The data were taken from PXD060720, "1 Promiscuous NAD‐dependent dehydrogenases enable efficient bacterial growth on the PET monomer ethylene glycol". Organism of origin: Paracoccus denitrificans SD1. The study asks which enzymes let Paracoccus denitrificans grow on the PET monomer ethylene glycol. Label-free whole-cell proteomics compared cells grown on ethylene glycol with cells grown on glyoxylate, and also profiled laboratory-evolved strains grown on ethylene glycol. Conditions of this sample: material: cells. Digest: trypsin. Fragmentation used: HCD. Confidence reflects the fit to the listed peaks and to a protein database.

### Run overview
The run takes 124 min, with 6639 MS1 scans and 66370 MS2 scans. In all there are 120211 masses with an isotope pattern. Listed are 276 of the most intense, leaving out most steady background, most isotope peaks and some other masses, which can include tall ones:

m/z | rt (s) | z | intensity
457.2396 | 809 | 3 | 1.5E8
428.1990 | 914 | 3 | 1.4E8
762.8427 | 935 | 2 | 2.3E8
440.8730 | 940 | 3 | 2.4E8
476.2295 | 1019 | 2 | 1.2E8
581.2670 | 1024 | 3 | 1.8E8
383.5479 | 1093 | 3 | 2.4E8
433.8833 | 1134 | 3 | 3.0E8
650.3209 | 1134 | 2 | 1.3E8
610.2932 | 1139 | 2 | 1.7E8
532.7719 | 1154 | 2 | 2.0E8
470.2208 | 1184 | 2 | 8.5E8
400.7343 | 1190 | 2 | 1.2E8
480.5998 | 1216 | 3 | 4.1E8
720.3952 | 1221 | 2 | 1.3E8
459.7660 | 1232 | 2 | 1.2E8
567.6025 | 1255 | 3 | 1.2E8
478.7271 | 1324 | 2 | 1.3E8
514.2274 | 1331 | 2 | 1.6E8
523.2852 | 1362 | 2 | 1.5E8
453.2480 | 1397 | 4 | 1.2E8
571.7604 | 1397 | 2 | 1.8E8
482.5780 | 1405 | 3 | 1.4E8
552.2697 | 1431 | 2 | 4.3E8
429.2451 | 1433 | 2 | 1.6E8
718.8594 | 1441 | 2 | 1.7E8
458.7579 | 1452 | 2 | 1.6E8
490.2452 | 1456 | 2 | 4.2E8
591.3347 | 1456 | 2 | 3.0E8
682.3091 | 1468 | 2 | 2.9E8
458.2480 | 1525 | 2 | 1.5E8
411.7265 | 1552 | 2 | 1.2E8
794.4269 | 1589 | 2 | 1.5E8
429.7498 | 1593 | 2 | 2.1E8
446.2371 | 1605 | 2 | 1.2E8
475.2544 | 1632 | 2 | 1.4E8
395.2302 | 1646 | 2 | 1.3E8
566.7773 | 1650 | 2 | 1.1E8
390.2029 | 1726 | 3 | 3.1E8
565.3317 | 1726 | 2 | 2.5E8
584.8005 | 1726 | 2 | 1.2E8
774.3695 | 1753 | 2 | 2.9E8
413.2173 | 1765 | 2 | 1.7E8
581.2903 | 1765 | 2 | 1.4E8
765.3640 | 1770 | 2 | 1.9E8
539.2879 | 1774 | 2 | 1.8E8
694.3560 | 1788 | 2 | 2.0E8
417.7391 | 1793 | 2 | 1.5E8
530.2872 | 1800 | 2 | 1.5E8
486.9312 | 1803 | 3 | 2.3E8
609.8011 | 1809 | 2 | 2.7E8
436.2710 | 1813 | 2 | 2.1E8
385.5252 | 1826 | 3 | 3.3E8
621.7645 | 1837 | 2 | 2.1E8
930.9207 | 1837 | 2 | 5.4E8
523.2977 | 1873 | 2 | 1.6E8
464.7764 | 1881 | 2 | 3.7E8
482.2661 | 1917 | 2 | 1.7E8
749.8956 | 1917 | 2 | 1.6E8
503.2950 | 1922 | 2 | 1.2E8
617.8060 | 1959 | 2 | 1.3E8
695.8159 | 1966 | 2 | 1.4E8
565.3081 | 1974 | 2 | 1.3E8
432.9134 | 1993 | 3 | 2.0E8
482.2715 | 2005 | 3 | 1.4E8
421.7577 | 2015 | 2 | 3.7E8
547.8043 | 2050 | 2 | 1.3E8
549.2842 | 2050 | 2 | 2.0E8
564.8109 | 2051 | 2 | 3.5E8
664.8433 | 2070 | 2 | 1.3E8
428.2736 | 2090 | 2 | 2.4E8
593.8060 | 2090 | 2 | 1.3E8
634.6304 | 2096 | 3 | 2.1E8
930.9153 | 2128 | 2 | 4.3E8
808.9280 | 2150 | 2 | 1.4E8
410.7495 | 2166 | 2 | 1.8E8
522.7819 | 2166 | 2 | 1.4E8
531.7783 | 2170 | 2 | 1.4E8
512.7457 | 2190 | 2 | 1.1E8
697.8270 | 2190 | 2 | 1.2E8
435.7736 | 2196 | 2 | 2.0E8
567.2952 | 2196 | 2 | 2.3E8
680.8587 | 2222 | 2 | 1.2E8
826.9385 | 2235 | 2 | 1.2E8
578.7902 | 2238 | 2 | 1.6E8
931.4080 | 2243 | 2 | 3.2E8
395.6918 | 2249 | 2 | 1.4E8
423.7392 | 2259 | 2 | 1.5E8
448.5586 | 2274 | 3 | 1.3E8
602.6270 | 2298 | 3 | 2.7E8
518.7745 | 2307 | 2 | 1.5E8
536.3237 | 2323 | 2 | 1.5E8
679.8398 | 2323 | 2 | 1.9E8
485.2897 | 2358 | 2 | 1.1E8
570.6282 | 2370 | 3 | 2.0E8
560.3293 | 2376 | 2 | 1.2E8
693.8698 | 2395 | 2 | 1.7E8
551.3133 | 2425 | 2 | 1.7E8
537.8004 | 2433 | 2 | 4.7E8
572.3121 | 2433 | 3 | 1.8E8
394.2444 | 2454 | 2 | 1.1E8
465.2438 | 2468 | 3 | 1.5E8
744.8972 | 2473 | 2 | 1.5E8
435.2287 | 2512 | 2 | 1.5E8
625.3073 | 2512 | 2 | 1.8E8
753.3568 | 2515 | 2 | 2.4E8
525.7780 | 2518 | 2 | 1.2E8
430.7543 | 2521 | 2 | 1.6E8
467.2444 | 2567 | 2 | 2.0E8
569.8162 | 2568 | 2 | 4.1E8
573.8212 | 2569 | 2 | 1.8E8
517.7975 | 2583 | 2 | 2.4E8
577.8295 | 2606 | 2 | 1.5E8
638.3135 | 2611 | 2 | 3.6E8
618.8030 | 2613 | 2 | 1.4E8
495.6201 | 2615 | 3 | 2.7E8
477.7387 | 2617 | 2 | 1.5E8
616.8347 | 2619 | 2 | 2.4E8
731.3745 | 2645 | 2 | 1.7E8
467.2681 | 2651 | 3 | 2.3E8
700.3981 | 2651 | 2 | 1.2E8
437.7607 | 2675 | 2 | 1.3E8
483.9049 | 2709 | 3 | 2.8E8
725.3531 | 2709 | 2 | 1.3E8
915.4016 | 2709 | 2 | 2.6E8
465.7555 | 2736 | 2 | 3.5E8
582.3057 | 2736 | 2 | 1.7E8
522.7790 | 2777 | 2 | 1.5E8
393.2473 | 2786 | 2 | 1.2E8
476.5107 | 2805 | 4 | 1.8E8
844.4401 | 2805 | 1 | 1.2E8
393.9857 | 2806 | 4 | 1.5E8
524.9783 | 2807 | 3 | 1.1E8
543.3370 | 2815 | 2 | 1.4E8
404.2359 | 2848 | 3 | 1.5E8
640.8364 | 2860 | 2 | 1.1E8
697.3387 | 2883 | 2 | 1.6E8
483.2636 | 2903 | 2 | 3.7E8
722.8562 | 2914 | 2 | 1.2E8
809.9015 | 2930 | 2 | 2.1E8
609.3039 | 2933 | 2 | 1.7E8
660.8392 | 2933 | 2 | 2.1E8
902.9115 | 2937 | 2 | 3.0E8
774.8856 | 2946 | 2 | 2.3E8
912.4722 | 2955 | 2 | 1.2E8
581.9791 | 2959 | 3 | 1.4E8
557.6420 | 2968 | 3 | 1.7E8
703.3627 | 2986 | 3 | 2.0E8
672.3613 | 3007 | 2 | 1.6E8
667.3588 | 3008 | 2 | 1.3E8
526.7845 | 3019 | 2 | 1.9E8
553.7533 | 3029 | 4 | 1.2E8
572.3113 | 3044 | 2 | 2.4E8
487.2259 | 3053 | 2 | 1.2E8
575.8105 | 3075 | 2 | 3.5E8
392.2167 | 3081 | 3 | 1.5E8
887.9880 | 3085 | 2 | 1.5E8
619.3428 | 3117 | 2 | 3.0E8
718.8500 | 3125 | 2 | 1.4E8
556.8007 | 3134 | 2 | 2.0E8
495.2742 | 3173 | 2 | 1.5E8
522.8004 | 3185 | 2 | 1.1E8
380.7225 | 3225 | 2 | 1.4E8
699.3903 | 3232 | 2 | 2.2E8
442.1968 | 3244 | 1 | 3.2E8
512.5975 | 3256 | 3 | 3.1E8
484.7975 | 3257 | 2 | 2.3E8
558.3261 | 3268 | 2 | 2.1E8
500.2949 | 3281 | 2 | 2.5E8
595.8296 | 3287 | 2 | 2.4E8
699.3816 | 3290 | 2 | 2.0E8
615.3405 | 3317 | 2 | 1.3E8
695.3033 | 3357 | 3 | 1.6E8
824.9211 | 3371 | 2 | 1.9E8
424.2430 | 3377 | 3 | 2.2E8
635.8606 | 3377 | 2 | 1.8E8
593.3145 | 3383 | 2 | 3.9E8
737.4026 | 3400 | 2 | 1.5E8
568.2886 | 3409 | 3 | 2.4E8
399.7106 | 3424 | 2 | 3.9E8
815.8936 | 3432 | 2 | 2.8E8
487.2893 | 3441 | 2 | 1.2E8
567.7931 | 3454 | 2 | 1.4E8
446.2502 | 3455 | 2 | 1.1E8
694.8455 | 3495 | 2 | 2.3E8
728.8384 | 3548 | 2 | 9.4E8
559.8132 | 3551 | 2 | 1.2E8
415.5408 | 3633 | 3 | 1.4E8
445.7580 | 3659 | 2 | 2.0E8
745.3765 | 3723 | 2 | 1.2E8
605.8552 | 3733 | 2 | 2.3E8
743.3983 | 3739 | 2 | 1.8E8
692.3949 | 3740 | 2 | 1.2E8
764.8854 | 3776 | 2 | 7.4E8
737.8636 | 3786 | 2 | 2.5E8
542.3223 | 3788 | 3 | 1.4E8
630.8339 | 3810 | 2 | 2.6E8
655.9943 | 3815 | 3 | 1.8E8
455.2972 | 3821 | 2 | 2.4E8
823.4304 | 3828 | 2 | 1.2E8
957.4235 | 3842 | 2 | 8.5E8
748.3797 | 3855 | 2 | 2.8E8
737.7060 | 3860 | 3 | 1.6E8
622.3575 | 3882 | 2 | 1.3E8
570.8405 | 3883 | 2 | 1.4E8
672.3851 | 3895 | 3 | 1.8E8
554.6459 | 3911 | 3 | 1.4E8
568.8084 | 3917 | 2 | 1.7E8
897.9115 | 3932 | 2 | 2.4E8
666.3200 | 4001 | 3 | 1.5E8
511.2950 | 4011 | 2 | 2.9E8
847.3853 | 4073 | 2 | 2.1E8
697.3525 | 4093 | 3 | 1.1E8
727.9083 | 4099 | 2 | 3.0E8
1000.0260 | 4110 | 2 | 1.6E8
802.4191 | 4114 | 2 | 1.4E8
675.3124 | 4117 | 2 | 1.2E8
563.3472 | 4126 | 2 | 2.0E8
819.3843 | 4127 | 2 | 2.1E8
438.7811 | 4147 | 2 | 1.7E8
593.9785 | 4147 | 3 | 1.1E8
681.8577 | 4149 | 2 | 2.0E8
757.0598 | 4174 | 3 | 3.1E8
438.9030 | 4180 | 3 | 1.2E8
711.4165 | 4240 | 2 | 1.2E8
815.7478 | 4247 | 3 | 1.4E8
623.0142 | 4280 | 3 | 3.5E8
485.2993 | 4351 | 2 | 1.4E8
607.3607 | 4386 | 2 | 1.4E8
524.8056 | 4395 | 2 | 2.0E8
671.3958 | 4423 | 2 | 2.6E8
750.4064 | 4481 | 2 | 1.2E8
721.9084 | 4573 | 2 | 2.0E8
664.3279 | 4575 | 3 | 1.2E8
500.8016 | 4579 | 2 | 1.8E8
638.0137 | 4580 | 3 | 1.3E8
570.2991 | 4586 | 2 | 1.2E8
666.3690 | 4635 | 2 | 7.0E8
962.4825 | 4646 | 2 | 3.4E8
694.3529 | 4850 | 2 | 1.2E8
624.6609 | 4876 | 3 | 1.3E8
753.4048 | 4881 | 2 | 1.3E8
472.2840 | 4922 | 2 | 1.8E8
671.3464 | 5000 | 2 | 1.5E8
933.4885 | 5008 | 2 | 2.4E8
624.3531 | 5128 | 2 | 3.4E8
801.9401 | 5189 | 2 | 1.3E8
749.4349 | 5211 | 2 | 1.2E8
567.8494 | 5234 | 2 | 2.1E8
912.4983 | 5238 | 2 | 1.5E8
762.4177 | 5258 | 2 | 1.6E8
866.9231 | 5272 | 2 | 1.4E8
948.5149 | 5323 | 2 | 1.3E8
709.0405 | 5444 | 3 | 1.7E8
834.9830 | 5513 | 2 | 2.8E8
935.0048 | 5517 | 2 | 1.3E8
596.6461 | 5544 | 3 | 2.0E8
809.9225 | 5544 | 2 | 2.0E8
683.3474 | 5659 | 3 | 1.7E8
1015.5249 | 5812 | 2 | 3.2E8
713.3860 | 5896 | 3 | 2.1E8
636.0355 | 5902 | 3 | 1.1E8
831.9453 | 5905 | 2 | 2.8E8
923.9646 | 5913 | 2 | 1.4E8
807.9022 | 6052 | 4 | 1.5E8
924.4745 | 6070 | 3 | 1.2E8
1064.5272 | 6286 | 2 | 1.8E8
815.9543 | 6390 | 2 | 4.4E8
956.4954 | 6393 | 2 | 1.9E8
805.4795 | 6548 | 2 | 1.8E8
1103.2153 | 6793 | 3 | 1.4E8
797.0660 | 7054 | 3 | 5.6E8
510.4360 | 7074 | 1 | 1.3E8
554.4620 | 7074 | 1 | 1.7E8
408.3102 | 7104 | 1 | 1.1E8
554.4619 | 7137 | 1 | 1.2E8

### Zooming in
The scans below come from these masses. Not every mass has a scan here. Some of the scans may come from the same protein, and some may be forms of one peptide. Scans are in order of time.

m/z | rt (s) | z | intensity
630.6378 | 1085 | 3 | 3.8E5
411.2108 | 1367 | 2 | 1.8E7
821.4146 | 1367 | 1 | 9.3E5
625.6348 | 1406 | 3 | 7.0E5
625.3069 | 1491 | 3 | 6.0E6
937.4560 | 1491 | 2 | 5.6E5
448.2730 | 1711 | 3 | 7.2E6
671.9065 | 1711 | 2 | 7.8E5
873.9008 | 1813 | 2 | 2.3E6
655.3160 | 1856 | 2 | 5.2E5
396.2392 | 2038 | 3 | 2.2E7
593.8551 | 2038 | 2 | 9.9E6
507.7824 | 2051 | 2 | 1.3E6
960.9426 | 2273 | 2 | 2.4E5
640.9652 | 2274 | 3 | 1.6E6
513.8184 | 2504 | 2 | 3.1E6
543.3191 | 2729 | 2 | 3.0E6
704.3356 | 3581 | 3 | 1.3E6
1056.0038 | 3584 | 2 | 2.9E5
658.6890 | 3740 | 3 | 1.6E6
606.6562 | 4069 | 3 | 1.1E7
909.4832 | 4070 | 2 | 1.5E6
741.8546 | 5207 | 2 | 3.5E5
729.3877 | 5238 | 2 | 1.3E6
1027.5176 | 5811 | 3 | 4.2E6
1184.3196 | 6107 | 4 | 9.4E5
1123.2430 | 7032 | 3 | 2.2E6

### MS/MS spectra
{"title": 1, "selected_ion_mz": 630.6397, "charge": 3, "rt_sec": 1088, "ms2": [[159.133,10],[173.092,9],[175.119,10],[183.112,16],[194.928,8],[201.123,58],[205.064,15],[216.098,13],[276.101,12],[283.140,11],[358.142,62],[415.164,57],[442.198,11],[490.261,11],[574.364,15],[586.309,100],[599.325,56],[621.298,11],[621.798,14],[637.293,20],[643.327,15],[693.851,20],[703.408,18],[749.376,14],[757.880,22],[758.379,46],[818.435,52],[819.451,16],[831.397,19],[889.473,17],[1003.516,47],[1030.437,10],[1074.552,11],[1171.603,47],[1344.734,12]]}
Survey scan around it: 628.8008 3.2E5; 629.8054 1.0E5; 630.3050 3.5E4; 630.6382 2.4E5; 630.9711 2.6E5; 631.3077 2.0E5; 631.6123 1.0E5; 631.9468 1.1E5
Assignments: y5 at 574.364, y6 at 703.408, y7 at 818.435, y8 at 889.473, y9 at 1003.516, y10 at 1074.552, y11 at 1171.603, y11(2+) at 586.309, y12(2+) at 643.327, y13(2+) at 693.851, y15(2+) at 757.880, y16(2+) at 831.397, b3-H2O at 358.142, b4-H2O at 415.164, a2 at 201.123, internal-AT at 173.092, internal-M[+15.9949]G at 205.064, internal-TN at 216.098, internal-M[+15.9949]GA at 276.101, internal-NPA at 283.140
Proposed peptides:
1. EVM[+15.9949]GATNPANADEGTIRK 0.99
Source protein: Nucleoside diphosphate kinase (ndk, A1B2U9)

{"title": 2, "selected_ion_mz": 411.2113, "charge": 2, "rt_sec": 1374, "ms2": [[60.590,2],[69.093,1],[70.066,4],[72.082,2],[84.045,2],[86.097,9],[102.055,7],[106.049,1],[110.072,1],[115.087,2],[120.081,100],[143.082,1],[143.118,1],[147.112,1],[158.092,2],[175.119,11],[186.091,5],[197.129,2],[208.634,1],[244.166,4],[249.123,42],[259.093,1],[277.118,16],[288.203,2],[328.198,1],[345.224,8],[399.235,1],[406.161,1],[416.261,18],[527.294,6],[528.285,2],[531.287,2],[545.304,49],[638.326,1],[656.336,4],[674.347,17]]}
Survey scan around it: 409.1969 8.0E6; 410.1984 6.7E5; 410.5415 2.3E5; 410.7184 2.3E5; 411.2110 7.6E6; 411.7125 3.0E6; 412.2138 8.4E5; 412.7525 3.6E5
Assignments: y1 at 175.119, y2 at 288.203, y3 at 345.224, y4 at 416.261, y4(2+) at 208.634, y5 at 545.304, y6 at 674.347, b2 at 277.118, b3 at 406.161, y1-NH3 at 158.092, y3-NH3 at 328.198, y4-NH3 at 399.235, y5-H2O at 527.294, y6-H2O at 656.336, a2 at 249.123, internal-EE at 259.093, imm E-H2O at 84.045, imm L/I at 86.097, imm E at 102.055, imm F at 120.081
Proposed peptides:
1. FEEAGLR 0.99
Source protein: Nucleoside diphosphate kinase (ndk, A1B2U9)

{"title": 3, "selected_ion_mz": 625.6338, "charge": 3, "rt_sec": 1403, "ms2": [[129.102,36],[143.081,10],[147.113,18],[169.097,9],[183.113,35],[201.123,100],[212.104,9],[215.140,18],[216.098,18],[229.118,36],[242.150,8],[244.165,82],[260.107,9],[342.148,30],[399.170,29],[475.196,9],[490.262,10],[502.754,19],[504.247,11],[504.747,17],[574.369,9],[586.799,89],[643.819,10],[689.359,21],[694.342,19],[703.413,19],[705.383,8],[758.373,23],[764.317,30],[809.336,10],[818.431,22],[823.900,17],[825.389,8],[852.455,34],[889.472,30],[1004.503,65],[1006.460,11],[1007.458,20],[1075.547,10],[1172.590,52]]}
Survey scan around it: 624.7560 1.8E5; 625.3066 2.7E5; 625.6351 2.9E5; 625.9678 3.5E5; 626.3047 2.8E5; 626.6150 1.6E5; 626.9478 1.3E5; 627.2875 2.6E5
Compared with scan 1, the neutral mass is about 15.02 Da lighter. Recurring here: that scan's y5, y6, y7 and y8. Moved by the same mass, divided by the ion's charge: scan 1's y16(2+) to 823.900.
Assignments: y1 at 147.113, y5 at 574.369, y6 at 703.413, y7 at 818.431, y8 at 889.472, y9 at 1004.503, y9(2+) at 502.754, y10 at 1075.547, y11 at 1172.590, y11(2+) at 586.799, y12(2+) at 643.819, y13(2+) at 694.342, y15(2+) at 758.373, y16(2+) at 823.900, b2 at 229.118, y1-H2O at 129.102, b3-H2O at 342.148, b4-H2O at 399.170, a2 at 201.123, internal-PA at 169.097, internal-NP at 212.104, internal-TI at 215.140, internal-TN at 216.098, internal-MGA at 260.107
Proposed peptides:
1. EVMGATNPAN[+0.9840]ADEGTIRK 0.99
Source protein: Nucleoside diphosphate kinase (ndk, A1B2U9)

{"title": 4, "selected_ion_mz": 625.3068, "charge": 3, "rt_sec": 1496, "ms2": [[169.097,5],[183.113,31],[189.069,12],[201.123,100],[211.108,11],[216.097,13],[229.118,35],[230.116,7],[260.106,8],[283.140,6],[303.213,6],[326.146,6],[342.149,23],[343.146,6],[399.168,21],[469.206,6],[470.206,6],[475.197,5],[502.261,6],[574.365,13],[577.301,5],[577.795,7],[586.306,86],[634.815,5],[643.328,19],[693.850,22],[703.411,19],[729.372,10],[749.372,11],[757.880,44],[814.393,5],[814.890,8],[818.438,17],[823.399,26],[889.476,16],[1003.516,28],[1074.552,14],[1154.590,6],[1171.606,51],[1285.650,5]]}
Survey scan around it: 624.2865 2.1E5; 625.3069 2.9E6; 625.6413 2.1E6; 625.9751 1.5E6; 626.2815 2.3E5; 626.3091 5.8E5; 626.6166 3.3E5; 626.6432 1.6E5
Compared with scan 3, the neutral mass is about 0.98 Da lighter. The peaks in common include scan 3's b2, y5, y6, y7 and y8. Shifted by that mass, divided by the ion's charge: that scan's y9 to 1003.516, y9(2+) to 502.261, y10 to 1074.552, y11 to 1171.606, y11(2+) to 586.306.
Assignments: y2 at 303.213, y5 at 574.365, y6 at 703.411, y7 at 818.438, y8 at 889.476, y9 at 1003.516, y9(2+) at 502.261, y10 at 1074.552, y11 at 1171.606, y11(2+) at 586.306, y12 at 1285.650, y12(2+) at 643.328, y13(2+) at 693.850, y14(2+) at 729.372, y15(2+) at 757.880, y16(2+) at 823.399, b2 at 229.118, y11-NH3 at 1154.590, y11-H2O(2+) at 577.301, y11-NH3(2+) at 577.795, y12-NH3(2+) at 634.815, y15-NH3(2+) at 749.372, y16-H2O(2+) at 814.393, y16-NH3(2+) at 814.890, b2-H2O at 211.108, b3-H2O at 342.149, b4-H2O at 399.168, b5-H2O at 470.206, a2 at 201.123, internal-PA at 169.097, internal-MG at 189.069, internal-TN at 216.097, internal-MGA at 260.106, internal-NPA at 283.140, internal-PANAD at 469.206
Proposed peptides:
1. EVMGATNPANADEGTIRK 0.99
Source protein: Nucleoside diphosphate kinase (ndk, A1B2U9)

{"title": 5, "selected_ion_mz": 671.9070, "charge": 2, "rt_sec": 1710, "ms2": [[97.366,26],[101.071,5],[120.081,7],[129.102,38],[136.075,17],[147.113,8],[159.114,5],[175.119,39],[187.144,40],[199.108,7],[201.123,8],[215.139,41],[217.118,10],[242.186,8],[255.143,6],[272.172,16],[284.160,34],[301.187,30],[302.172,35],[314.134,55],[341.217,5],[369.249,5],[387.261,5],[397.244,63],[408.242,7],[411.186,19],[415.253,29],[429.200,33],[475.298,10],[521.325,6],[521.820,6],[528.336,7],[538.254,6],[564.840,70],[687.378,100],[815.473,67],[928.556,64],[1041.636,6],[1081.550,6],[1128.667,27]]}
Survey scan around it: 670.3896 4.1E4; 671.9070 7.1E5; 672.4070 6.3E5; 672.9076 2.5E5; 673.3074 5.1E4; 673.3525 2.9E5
Assignments: y1 at 175.119, y4 at 475.298, y6 at 687.378, y7 at 815.473, y7(2+) at 408.242, y8 at 928.556, y9 at 1041.636, y9(2+) at 521.325, y10 at 1128.667, y10(2+) at 564.840, b2 at 215.139, b3 at 302.172, b4 at 415.253, b5 at 528.336, b3-H2O at 284.160, b4-H2O at 397.244, a2 at 187.144, a4 at 387.261, internal-LS at 201.123, internal-IK at 242.186, internal-ATK at 301.187
Proposed peptides:
1. TLSIIKPDATKR 0.99
Source protein: Nucleoside diphosphate kinase (ndk, A1B2U9)

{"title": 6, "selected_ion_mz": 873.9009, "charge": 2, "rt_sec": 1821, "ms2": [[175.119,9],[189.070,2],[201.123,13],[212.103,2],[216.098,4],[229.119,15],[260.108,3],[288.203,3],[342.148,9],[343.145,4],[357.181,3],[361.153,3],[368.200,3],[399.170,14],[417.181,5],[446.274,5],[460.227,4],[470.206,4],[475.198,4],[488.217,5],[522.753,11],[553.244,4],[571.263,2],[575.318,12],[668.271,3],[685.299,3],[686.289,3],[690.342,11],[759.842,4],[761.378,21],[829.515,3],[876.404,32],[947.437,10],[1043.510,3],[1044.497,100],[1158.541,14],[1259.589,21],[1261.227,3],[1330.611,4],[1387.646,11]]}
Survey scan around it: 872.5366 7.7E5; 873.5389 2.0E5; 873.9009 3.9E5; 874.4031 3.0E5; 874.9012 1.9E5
Against scan 3, the neutral mass is about 128.09 Da lighter. The peaks in common include scan 3's b2. Moved by the same mass: that scan's y5 to 446.274 (y4 here), y6 to 575.318 (y5 here), y7 to 690.342 (y6 here), y8 to 761.378 (y7 here), y9 to 876.404 (y8 here).
Assignments: y1 at 175.119, y2 at 288.203, y4 at 446.274, y5 at 575.318, y6 at 690.342, y7 at 761.378, y8 at 876.404, y9 at 947.437, y10 at 1044.497, y10(2+) at 522.753, y11 at 1158.541, y12 at 1259.589, y13 at 1330.611, y14 at 1387.646, y15(2+) at 759.842, b2 at 229.119, b4 at 417.181, b5 at 488.217, b3-H2O at 342.148, b4-H2O at 399.170, b5-H2O at 470.206, b7-H2O at 685.299, b7-NH3 at 686.289, a2 at 201.123, internal-MG at 189.070, internal-NP at 212.103, internal-TN at 216.098, internal-MGA at 260.108, internal-MGAT at 361.153
Proposed peptides:
1. EVMGATNPAN[+0.9840]ADEGTIR 0.99
Source protein: Nucleoside diphosphate kinase (ndk, A1B2U9)

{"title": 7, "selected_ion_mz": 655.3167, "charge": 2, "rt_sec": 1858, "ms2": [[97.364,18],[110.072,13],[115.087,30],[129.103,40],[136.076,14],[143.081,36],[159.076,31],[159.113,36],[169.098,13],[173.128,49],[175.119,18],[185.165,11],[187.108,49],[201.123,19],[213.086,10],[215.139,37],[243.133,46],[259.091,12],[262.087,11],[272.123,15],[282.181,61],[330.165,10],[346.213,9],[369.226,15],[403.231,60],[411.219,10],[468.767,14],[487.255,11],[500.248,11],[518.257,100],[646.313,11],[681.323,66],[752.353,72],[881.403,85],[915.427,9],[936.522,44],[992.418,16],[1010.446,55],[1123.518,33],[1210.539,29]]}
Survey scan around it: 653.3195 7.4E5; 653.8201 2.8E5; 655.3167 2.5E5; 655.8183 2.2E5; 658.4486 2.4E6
Assignments: nothing assigned
Proposed peptides: no reliable match

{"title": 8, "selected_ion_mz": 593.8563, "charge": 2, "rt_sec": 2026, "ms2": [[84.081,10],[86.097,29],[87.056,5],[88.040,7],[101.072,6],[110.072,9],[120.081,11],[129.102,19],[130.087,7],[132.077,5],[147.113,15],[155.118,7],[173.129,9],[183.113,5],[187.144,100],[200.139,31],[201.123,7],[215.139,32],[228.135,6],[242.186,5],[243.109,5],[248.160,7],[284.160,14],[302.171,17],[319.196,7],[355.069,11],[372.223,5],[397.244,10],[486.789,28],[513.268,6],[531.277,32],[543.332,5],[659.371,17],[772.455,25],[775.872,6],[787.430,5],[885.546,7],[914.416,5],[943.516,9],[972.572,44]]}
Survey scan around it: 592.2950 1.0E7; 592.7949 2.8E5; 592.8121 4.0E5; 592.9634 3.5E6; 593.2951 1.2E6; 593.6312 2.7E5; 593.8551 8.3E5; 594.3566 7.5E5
Compared with scan 5, the neutral mass is about 156.10 Da lighter. Shared peaks include scan 5's b2 and b3. Moved by the same mass: that scan's y4 to 319.196 (y3 here), y6 to 531.277 (y5 here), y7 to 659.371 (y6 here), y8 to 772.455 (y7 here), y9 to 885.546 (y8 here).
Assignments: y1 at 147.113, y2 at 248.160, y3 at 319.196, y5 at 531.277, y6 at 659.371, y7 at 772.455, y8 at 885.546, y9 at 972.572, y9(2+) at 486.789, y10(2+) at 543.332, b2 at 215.139, b3 at 302.171, y1-H2O at 129.102, y1-NH3 at 130.087, y5-H2O at 513.268, b3-H2O at 284.160, b4-H2O at 397.244, a2 at 187.144, internal-LS-CO at 173.129, internal-LS-H2O at 183.113, internal-LS at 201.123, internal-IK at 242.186, imm K-NH3 at 84.081, imm L/I at 86.097, imm D at 88.040
Proposed peptides:
1. TLSIIKPDATK 0.99
Source protein: Nucleoside diphosphate kinase (ndk, A1B2U9)

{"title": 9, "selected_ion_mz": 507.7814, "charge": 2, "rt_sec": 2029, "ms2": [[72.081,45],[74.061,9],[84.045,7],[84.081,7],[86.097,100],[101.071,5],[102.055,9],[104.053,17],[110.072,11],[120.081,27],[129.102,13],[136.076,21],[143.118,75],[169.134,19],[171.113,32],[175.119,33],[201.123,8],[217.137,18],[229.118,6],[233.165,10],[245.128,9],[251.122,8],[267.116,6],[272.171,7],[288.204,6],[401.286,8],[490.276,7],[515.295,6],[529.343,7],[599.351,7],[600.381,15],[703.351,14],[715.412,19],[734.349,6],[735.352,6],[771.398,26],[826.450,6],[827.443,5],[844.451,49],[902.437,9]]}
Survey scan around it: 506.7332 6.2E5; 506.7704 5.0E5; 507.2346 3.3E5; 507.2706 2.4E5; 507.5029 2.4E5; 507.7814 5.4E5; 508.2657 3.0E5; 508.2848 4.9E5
Assignments: y1 at 175.119, y2 at 288.204, y3 at 401.286, y4 at 529.343, y5 at 600.381, y6 at 715.412, y7 at 844.451, b2 at 171.113, a2 at 143.118, internal-VE-CO at 201.123, internal-VE at 229.118, imm V at 72.081, imm E-H2O at 84.045, imm L/I at 86.097, imm Q at 101.071, imm E at 102.055
Proposed peptides:
1. AVEDAQLLR 0.99
Source protein: Adenosine deaminase (Pden_2220, A1B468)

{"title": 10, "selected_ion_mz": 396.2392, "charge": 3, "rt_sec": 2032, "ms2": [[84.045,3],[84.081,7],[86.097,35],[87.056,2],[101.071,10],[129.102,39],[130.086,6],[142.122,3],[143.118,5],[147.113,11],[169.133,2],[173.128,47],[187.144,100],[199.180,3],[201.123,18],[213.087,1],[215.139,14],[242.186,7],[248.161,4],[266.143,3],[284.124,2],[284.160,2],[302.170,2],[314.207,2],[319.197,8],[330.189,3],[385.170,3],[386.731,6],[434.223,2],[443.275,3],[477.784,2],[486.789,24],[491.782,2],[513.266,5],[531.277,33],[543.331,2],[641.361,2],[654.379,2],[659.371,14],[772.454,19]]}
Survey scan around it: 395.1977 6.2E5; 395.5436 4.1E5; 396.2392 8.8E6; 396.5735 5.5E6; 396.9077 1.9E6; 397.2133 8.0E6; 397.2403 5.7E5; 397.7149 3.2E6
Same neutral mass as scan 8, at another charge and at about the same time. Shared peaks include scan 8's y1, y2, y3, y5, y6, y7, y9(2+) and y10(2+).
Assignments: y1 at 147.113, y2 at 248.161, y3 at 319.197, y4 at 434.223, y5 at 531.277, y5(2+) at 266.143, y6 at 659.371, y6(2+) at 330.189, y7 at 772.454, y7(2+) at 386.731, y8(2+) at 443.275, y9(2+) at 486.789, y10(2+) at 543.331, b2 at 215.139, b3 at 302.170, y1-H2O at 129.102, y1-NH3 at 130.086, y5-H2O at 513.266, y6-H2O at 641.361, y9-H2O(2+) at 477.784, b3-H2O at 284.160, a2 at 187.144, internal-LS-CO at 173.128, internal-LS at 201.123, internal-PD at 213.087, internal-IK at 242.186, internal-PDA at 284.124, internal-LSI at 314.207, internal-PDAT at 385.170, imm K-NH3 at 84.081, imm L/I at 86.097
Proposed peptides:
1. TLSIIKPDATK 0.99
Source protein: Nucleoside diphosphate kinase (ndk, A1B2U9)

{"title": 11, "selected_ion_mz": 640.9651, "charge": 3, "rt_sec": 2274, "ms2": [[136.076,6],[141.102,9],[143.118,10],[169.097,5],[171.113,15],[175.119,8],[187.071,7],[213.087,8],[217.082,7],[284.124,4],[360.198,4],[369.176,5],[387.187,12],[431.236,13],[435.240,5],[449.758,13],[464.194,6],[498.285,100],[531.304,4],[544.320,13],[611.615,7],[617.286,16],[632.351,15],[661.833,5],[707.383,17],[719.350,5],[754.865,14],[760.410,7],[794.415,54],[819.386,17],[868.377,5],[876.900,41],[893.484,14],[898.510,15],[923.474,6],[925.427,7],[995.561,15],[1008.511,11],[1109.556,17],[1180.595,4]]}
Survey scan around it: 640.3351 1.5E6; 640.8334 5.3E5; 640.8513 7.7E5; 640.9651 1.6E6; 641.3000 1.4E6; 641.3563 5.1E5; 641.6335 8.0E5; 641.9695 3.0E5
Assignments: y1 at 175.119, y4 at 531.304, y5 at 632.351, y6 at 760.410, y7 at 923.474, y10(2+) at 661.833, y11(2+) at 719.350, y12(2+) at 754.865, y13(2+) at 819.386, y14(2+) at 876.900, y15(2+) at 925.427, y15(3+) at 617.286, b2 at 169.097, b3 at 284.124, a2 at 141.102, imm Y at 136.076
Proposed peptides:
1. APDEADRQDYQTVWAR 0.99
Source protein: S-adenosylmethionine:tRNA ribosyltransferase-isomerase (queA, A1AZN2)

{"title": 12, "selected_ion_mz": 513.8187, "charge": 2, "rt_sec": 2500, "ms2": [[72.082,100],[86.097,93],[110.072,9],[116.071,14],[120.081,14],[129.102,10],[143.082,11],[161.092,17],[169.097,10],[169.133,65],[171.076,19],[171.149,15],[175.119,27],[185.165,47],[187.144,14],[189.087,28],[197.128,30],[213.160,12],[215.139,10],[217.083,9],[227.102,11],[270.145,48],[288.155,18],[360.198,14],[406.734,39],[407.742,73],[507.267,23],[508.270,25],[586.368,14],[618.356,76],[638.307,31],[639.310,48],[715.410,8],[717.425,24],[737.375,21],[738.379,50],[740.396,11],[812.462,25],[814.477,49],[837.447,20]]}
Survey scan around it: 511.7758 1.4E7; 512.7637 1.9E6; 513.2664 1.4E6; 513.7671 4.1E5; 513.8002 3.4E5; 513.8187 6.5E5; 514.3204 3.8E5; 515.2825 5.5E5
Assignments: y1 at 175.119, y6 at 618.356, y7 at 717.425, y8 at 814.477, y8(2+) at 407.742, b2 at 213.160, a2 at 185.165, internal-PV-CO at 169.133, internal-PV at 197.128, imm V at 72.082, imm L/I at 86.097
Proposed peptides:
1. VIPVGTTALR 0.90
Source protein: S-adenosylmethionine:tRNA ribosyltransferase-isomerase (queA, A1AZN2)

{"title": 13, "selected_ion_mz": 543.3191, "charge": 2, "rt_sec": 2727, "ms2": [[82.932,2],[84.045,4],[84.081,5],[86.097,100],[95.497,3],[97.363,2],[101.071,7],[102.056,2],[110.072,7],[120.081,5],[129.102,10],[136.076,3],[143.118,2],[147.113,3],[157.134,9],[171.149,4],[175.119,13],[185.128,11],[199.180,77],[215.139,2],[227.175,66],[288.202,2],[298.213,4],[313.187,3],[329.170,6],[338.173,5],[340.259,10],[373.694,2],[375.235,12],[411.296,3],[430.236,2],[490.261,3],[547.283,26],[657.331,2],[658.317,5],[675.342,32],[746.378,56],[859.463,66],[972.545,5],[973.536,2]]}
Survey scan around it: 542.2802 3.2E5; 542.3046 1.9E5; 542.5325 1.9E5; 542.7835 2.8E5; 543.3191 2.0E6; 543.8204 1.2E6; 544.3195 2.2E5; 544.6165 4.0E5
Assignments: y1 at 175.119, y2 at 288.202, y3 at 375.235, y4 at 490.261, y5 at 547.283, y6 at 675.342, y6(2+) at 338.173, y7 at 746.378, y7(2+) at 373.694, y8 at 859.463, y8(2+) at 430.236, y9 at 972.545, b2 at 227.175, b3 at 340.259, b4 at 411.296, y6-H2O at 657.331, y6-NH3 at 658.317, y6-H2O(2+) at 329.170, a2 at 199.180, internal-LA-CO at 157.134, internal-LA at 185.128, internal-LLA at 298.213, internal-LAQ at 313.187, imm Q-NH3 at 84.045, imm L/I at 86.097, imm Q at 101.071
Proposed peptides:
1. LLLAQGDSIR 0.99
Source protein: S-adenosylmethionine:tRNA ribosyltransferase-isomerase (queA, A1AZN2)

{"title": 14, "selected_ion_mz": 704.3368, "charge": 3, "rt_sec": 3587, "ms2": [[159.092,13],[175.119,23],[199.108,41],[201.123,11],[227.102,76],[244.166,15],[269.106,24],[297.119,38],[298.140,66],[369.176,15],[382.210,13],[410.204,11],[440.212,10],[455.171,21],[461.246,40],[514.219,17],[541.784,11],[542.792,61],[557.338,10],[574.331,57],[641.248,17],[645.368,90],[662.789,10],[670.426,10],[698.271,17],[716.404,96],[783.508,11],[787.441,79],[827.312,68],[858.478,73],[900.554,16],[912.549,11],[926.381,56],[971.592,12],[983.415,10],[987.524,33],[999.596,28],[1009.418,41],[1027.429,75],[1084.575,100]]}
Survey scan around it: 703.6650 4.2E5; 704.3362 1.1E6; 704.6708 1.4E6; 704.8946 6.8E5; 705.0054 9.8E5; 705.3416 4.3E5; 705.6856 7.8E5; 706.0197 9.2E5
Assignments: y1 at 175.119, y4 at 461.246, y5 at 574.331, y6 at 645.368, y7 at 716.404, y8 at 787.441, y9 at 858.478, y10 at 987.524, y11 at 1084.575, y11(2+) at 542.792, b2 at 269.106, b4 at 455.171, b5 at 641.248, b6 at 698.271, b7 at 827.312, b8 at 926.381, b9 at 1027.429, b9(2+) at 514.219, b12(2+) at 662.789, b9-H2O at 1009.418, internal-TP at 199.108, internal-VT at 201.123, internal-PE at 227.102, internal-PEA at 298.140, internal-PEAA at 369.176, internal-PEAAA at 440.212, imm W at 159.092
Proposed peptides:
1. MHGEWGEVTPEAAAAINATR 0.99
Source protein: S-adenosylmethionine:tRNA ribosyltransferase-isomerase (queA, A1AZN2)

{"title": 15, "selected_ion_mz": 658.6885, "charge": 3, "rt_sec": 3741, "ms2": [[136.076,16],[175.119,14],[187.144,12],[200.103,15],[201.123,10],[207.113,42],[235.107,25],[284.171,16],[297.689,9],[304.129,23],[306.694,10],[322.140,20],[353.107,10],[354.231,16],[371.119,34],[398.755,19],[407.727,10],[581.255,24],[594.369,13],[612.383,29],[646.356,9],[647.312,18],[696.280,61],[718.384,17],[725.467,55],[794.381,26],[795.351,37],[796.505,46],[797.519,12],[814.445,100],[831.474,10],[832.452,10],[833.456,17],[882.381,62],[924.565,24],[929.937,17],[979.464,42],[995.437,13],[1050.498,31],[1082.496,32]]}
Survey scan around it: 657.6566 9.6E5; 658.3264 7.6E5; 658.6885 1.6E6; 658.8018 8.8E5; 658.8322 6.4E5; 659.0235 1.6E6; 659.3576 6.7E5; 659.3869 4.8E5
Assignments: y2 at 284.171, y3(2+) at 207.113, y5 at 647.312, y6 at 794.381, y8 at 979.464, y9 at 1050.498, b5 at 612.383, b5(2+) at 306.694, b6 at 725.467, b7 at 796.505, b7(2+) at 398.755, b8 at 924.565, b5-H2O at 594.369, b5-H2O(2+) at 297.689, b6-H2O(2+) at 354.231, internal-AQ at 200.103, internal-YA at 235.107, imm Y at 136.076
Proposed peptides:
1. RIQLTLAQAGQFYAEHK 0.99
Source protein: Nucleoside diphosphate kinase (ndk, A1B2U9)

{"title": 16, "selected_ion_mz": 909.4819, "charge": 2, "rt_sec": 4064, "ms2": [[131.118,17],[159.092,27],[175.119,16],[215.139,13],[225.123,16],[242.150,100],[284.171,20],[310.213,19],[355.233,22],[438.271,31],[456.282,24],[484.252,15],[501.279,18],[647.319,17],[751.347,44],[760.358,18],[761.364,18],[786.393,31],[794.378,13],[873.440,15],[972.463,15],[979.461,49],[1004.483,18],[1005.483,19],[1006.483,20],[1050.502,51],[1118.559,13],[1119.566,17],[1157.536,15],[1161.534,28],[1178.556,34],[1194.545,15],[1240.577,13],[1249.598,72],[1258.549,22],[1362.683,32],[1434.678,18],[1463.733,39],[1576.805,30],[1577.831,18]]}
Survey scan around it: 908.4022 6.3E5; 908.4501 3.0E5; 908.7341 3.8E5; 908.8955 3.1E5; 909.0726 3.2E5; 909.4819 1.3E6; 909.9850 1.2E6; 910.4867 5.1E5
Compared with scan 15, the neutral mass is about 156.09 Da lighter. Shared peaks include that scan's y2, y5, y6, y8 and y9. Shifted by that mass: that scan's b5 to 456.282 (b4 here).
Assignments: y2 at 284.171, y4 at 484.252, y5 at 647.319, y6 at 794.378, y8 at 979.461, y9 at 1050.502, y10 at 1178.556, y11 at 1249.598, y12 at 1362.683, y13 at 1463.733, y14 at 1576.805, b2 at 242.150, b3 at 355.233, b4 at 456.282, y10-NH3 at 1161.534, b2-NH3 at 225.123, b4-H2O at 438.271, internal-LT at 215.139
Proposed peptides:
1. IQLTLAQAGQFYAEHK 0.99
Source protein: Nucleoside diphosphate kinase (ndk, A1B2U9)

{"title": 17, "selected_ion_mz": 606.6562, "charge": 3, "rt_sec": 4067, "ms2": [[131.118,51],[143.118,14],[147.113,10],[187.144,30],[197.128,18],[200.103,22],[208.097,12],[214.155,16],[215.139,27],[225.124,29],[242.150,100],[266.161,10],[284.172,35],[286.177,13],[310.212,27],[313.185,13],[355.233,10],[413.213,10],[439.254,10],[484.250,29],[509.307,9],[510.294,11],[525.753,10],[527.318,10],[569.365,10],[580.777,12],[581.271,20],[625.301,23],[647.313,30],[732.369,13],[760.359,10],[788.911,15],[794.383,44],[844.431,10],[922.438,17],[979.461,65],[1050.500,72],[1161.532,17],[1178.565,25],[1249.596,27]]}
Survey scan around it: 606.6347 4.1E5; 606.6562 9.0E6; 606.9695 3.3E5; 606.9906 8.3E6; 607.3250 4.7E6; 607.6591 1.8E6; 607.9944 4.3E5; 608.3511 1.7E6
Same neutral mass as scan 16, at another charge and at about the same time. The peaks in common include scan 16's y2, y4, y5, y6, y8, y9, y10 and y11.
Assignments: y1 at 147.113, y2 at 284.172, y3 at 413.213, y4 at 484.250, y5 at 647.313, y6 at 794.383, y7 at 922.438, y8 at 979.461, y9 at 1050.500, y9(2+) at 525.753, y10 at 1178.565, y11 at 1249.596, y11(2+) at 625.301, y13(2+) at 732.369, y14(2+) at 788.911, b2 at 242.150, b3 at 355.233, b5 at 569.365, y2-H2O at 266.161, y10-NH3 at 1161.532, y10-H2O(2+) at 580.777, y10-NH3(2+) at 581.271, y15-NH3(2+) at 844.431, b2-NH3 at 225.124, b4-NH3 at 439.254, a2 at 214.155, internal-LT-CO at 187.144, internal-LT-H2O at 197.128, internal-AQ at 200.103, internal-LT at 215.139, internal-TLA at 286.177, internal-LAQ at 313.185
Proposed peptides:
1. IQLTLAQAGQFYAEHK 0.99
Source protein: Nucleoside diphosphate kinase (ndk, A1B2U9)

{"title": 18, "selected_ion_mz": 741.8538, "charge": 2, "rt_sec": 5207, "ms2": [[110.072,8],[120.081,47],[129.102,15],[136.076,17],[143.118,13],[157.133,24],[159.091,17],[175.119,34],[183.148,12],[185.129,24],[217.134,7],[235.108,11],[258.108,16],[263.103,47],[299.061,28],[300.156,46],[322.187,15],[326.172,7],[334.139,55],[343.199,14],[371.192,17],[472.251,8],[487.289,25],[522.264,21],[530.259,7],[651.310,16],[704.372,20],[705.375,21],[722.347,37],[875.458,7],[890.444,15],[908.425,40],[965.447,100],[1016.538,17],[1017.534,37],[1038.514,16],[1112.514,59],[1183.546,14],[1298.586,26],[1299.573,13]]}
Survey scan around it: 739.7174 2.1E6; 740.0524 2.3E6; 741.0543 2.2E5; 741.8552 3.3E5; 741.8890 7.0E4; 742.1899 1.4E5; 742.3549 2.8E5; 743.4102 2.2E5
Assignments: y1 at 175.119, y2 at 322.187, y4 at 522.264, y5 at 651.310, y6 at 722.347, y7 at 908.425, y8 at 965.447, y9 at 1112.514, y10 at 1183.546, y11 at 1298.586, b2 at 185.129, b3 at 300.156, b4 at 371.192, a2 at 157.133, a4 at 343.199, internal-ADA at 258.108, internal-DAF at 334.139, imm F at 120.081, imm W at 159.091
Proposed peptides:
1. LADAFGWAEAEFR 0.99
Source protein: Adenosine deaminase (Pden_2220, A1B468)

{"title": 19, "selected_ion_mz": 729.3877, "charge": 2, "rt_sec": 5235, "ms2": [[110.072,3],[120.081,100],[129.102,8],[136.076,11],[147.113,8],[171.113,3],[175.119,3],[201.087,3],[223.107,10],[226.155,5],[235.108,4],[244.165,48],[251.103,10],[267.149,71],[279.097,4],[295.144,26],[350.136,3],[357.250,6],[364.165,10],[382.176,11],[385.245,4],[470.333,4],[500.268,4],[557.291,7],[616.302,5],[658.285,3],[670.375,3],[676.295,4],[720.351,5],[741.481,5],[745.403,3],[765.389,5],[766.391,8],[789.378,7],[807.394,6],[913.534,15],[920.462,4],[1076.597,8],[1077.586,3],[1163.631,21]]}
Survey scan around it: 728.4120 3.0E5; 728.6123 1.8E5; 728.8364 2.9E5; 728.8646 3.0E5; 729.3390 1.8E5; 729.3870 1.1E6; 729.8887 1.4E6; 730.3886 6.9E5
Assignments: y1 at 147.113, y2 at 244.165, y3 at 357.250, y4 at 470.333, y7 at 741.481, y9 at 913.534, y10 at 1076.597, y11 at 1163.631, b2 at 295.144, b3 at 382.176, y1-H2O at 129.102, y2-H2O at 226.155, b3-H2O at 364.165, a2 at 267.149, internal-SY-CO at 223.107, internal-FS at 235.108, internal-SY at 251.103, internal-ASLL at 385.245, imm F at 120.081, imm Y at 136.076
Proposed peptides:
1. FFSYGDASLLIPK 0.99
Source protein: S-adenosylmethionine:tRNA ribosyltransferase-isomerase (queA, A1AZN2)

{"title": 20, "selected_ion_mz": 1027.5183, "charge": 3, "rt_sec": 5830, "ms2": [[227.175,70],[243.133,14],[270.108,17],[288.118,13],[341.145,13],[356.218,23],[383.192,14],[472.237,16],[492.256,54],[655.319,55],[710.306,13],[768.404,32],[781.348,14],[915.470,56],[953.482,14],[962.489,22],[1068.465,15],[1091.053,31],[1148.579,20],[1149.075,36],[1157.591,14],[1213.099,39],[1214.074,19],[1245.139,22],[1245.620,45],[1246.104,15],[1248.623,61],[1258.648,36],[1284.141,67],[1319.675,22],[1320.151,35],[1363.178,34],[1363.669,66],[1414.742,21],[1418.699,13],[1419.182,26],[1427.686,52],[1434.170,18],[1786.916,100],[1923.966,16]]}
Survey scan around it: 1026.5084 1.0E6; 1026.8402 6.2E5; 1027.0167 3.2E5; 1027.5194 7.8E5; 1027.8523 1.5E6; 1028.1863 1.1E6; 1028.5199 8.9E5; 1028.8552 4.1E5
Assignments: y4 at 492.256, y5 at 655.319, y6 at 768.404, y7 at 915.470, y10 at 1258.648, y12 at 1414.742, y15 at 1786.916, y19(2+) at 1091.053, y20(2+) at 1148.579, y21(2+) at 1213.099, y22(2+) at 1248.623, y23(2+) at 1284.141, y24(2+) at 1319.675, y25(2+) at 1363.178, y26(2+) at 1427.686, b2 at 227.175, b3 at 356.218, b12 at 1157.591, b19 at 1923.966, b19(2+) at 962.489, y26-H2O(2+) at 1418.699, y26-NH3(2+) at 1419.182, b19-H2O(2+) at 953.482, b26-NH3(2+) at 1363.669, internal-IE at 243.133, internal-ESA-H2O at 270.108, internal-ESA at 288.118, y20(2+)+i at 1149.075
Proposed peptides:
1. LIESAAAEDGTVHPFQGVTEIFIYPGYR 0.99
Source protein: S-adenosylmethionine:tRNA ribosyltransferase-isomerase (queA, A1AZN2)

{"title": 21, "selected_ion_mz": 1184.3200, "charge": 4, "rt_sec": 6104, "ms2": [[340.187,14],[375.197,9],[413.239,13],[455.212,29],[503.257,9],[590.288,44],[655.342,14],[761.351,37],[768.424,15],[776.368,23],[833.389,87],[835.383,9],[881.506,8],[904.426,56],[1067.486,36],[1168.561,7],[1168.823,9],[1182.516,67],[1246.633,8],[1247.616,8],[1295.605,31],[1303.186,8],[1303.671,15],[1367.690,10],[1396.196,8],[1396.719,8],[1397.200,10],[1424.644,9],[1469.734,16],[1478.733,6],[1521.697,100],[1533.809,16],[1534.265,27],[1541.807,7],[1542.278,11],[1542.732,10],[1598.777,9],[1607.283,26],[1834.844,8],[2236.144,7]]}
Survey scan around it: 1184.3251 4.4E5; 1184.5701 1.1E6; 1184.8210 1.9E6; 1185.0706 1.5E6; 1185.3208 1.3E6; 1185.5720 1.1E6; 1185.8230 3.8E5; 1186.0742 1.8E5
Assignments: nothing assigned
Proposed peptides: no confident match

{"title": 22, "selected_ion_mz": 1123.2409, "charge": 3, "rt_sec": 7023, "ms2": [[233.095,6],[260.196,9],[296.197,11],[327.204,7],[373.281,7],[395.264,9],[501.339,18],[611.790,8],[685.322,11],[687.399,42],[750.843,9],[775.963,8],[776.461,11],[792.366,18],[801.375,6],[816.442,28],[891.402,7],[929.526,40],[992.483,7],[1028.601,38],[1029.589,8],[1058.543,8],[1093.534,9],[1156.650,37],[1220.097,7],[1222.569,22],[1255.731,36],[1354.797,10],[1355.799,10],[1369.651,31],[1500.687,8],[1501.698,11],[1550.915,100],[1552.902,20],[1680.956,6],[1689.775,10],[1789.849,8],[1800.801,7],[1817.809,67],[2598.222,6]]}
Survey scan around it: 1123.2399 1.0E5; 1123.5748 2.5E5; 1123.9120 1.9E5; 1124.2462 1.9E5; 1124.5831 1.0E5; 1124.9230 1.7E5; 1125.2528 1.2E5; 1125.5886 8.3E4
Assignments: y2 at 260.196, y3 at 373.281, y5 at 501.339, y7 at 687.399, y8 at 816.442, y9 at 929.526, y10 at 1028.601, y11 at 1156.650, y12 at 1255.731, y13 at 1354.797, y15 at 1550.915, y15(2+) at 775.963, b8 at 992.483, b9 at 1093.534, b10 at 1222.569, b10(2+) at 611.790, b11 at 1369.651, b11(2+) at 685.322, b12 at 1500.687, b12(2+) at 750.843, b13(2+) at 801.375, b15 at 1817.809, b21(2+) at 1220.097, b13-H2O(2+) at 792.366, b15-NH3 at 1800.801, internal-MT at 233.095, internal-PVV at 296.197, internal-VVQ at 327.204, internal-PVVV at 395.264, y15(2+)+i at 776.461, y13+i at 1355.799, b12+i at 1501.698
Proposed peptides:
1. ERPFYGELTEFMTSEPVVVQVLEGEGAILK 0.99
Source protein: Nucleoside diphosphate kinase (ndk, A1B2U9)

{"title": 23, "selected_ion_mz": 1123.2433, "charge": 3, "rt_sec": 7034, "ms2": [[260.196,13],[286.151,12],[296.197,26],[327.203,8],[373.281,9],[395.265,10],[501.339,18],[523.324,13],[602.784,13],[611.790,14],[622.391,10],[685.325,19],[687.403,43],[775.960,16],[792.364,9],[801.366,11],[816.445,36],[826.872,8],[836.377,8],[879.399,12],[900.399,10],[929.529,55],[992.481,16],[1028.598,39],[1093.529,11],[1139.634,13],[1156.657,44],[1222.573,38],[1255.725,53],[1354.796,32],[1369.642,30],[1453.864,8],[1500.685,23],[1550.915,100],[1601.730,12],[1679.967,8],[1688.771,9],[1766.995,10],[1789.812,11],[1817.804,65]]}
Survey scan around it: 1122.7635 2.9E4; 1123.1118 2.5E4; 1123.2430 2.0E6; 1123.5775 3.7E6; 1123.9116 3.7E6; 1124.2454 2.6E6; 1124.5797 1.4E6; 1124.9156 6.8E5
The same precursor as scan 22 and at about the same time. Shared peaks include scan 22's y8, y9, y10, y11, y12, y13, y15 and y15(2+).
Assignments: y2 at 260.196, y3 at 373.281, y5 at 501.339, y7 at 687.403, y8 at 816.445, y9 at 929.529, y10 at 1028.598, y11 at 1156.657, y12 at 1255.725, y13 at 1354.796, y14 at 1453.864, y15 at 1550.915, y15(2+) at 775.960, y16 at 1679.967, y17 at 1766.995, b2 at 286.151, b7 at 879.399, b8 at 992.481, b9 at 1093.529, b10 at 1222.573, b10(2+) at 611.790, b11 at 1369.642, b11(2+) at 685.325, b12 at 1500.685, b13 at 1601.730, b13(2+) at 801.366, b14 at 1688.771, b15 at 1817.804, y11-NH3 at 1139.634, b10-H2O(2+) at 602.784, b13-H2O(2+) at 792.364, b14-NH3(2+) at 836.377, b15-H2O(2+) at 900.399, a15 at 1789.812, internal-PVV at 296.197, internal-VVQ at 327.203, internal-PVVV at 395.265, internal-PVVVQ at 523.324, internal-PVVVQV at 622.391
Proposed peptides:
1. ERPFYGELTEFMTSEPVVVQVLEGEGAILK 0.99
Source protein: Nucleoside diphosphate kinase (ndk, A1B2U9)

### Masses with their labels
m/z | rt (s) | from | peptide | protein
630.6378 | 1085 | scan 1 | EVM[+15.9949]GATNPANADEGTIRK | ndk
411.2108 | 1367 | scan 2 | FEEAGLR | ndk
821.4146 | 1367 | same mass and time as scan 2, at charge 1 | FEEAGLR | ndk
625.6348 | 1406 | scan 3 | EVMGATNPAN[+0.9840]ADEGTIRK | ndk
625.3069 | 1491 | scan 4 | EVMGATNPANADEGTIRK | ndk
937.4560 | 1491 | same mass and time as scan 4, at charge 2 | EVMGATNPANADEGTIRK | ndk
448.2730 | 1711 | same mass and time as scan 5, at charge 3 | TLSIIKPDATKR | ndk
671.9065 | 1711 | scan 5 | TLSIIKPDATKR | ndk
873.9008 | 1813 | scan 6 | EVMGATNPAN[+0.9840]ADEGTIR | ndk
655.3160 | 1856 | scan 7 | unknown | -
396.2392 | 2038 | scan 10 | TLSIIKPDATK | ndk
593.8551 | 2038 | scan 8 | TLSIIKPDATK | ndk
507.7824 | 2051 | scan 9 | AVEDAQLLR | Adenosine deaminase (A1B468)
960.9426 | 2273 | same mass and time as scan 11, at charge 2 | APDEADRQDYQTVWAR | queA
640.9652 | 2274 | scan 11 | APDEADRQDYQTVWAR | queA
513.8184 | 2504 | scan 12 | VIPVGTTALR | queA
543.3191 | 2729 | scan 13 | LLLAQGDSIR | queA
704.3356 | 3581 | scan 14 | MHGEWGEVTPEAAAAINATR | queA
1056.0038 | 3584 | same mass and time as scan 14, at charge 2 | MHGEWGEVTPEAAAAINATR | queA
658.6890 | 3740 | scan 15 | RIQLTLAQAGQFYAEHK | ndk
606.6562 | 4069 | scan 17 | IQLTLAQAGQFYAEHK | ndk
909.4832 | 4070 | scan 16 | IQLTLAQAGQFYAEHK | ndk
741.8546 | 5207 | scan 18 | LADAFGWAEAEFR | Adenosine deaminase (A1B468)
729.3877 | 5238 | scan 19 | FFSYGDASLLIPK | queA
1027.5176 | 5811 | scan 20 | LIESAAAEDGTVHPFQGVTEIFIYPGYR | queA
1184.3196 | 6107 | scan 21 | unknown | -
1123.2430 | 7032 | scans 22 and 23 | ERPFYGELTEFMTSEPVVVQVLEGEGAILK | ndk

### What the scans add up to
- Scans 1, 2, 3, 4, 5, 6, 8, 10, 15, 16, 17, 22 and 23: 8 peptides of Nucleoside diphosphate kinase (ndk, A1B2U9). These scans cover residues 6-17, 27-33, 39-85 and 88-105 of its 140 residues.
- Scans 9 and 18: 2 peptides of Adenosine deaminase (Pden_2220, A1B468). These scans cover residues 216-224 and 285-297 of its 322 residues.
- Scans 11, 12, 13, 14, 19 and 20: 6 peptides of S-adenosylmethionine:tRNA ribosyltransferase-isomerase (queA, A1AZN2). These scans cover residues 36-45, 169-184, 238-257, 263-300 and 345-357 of its 359 residues.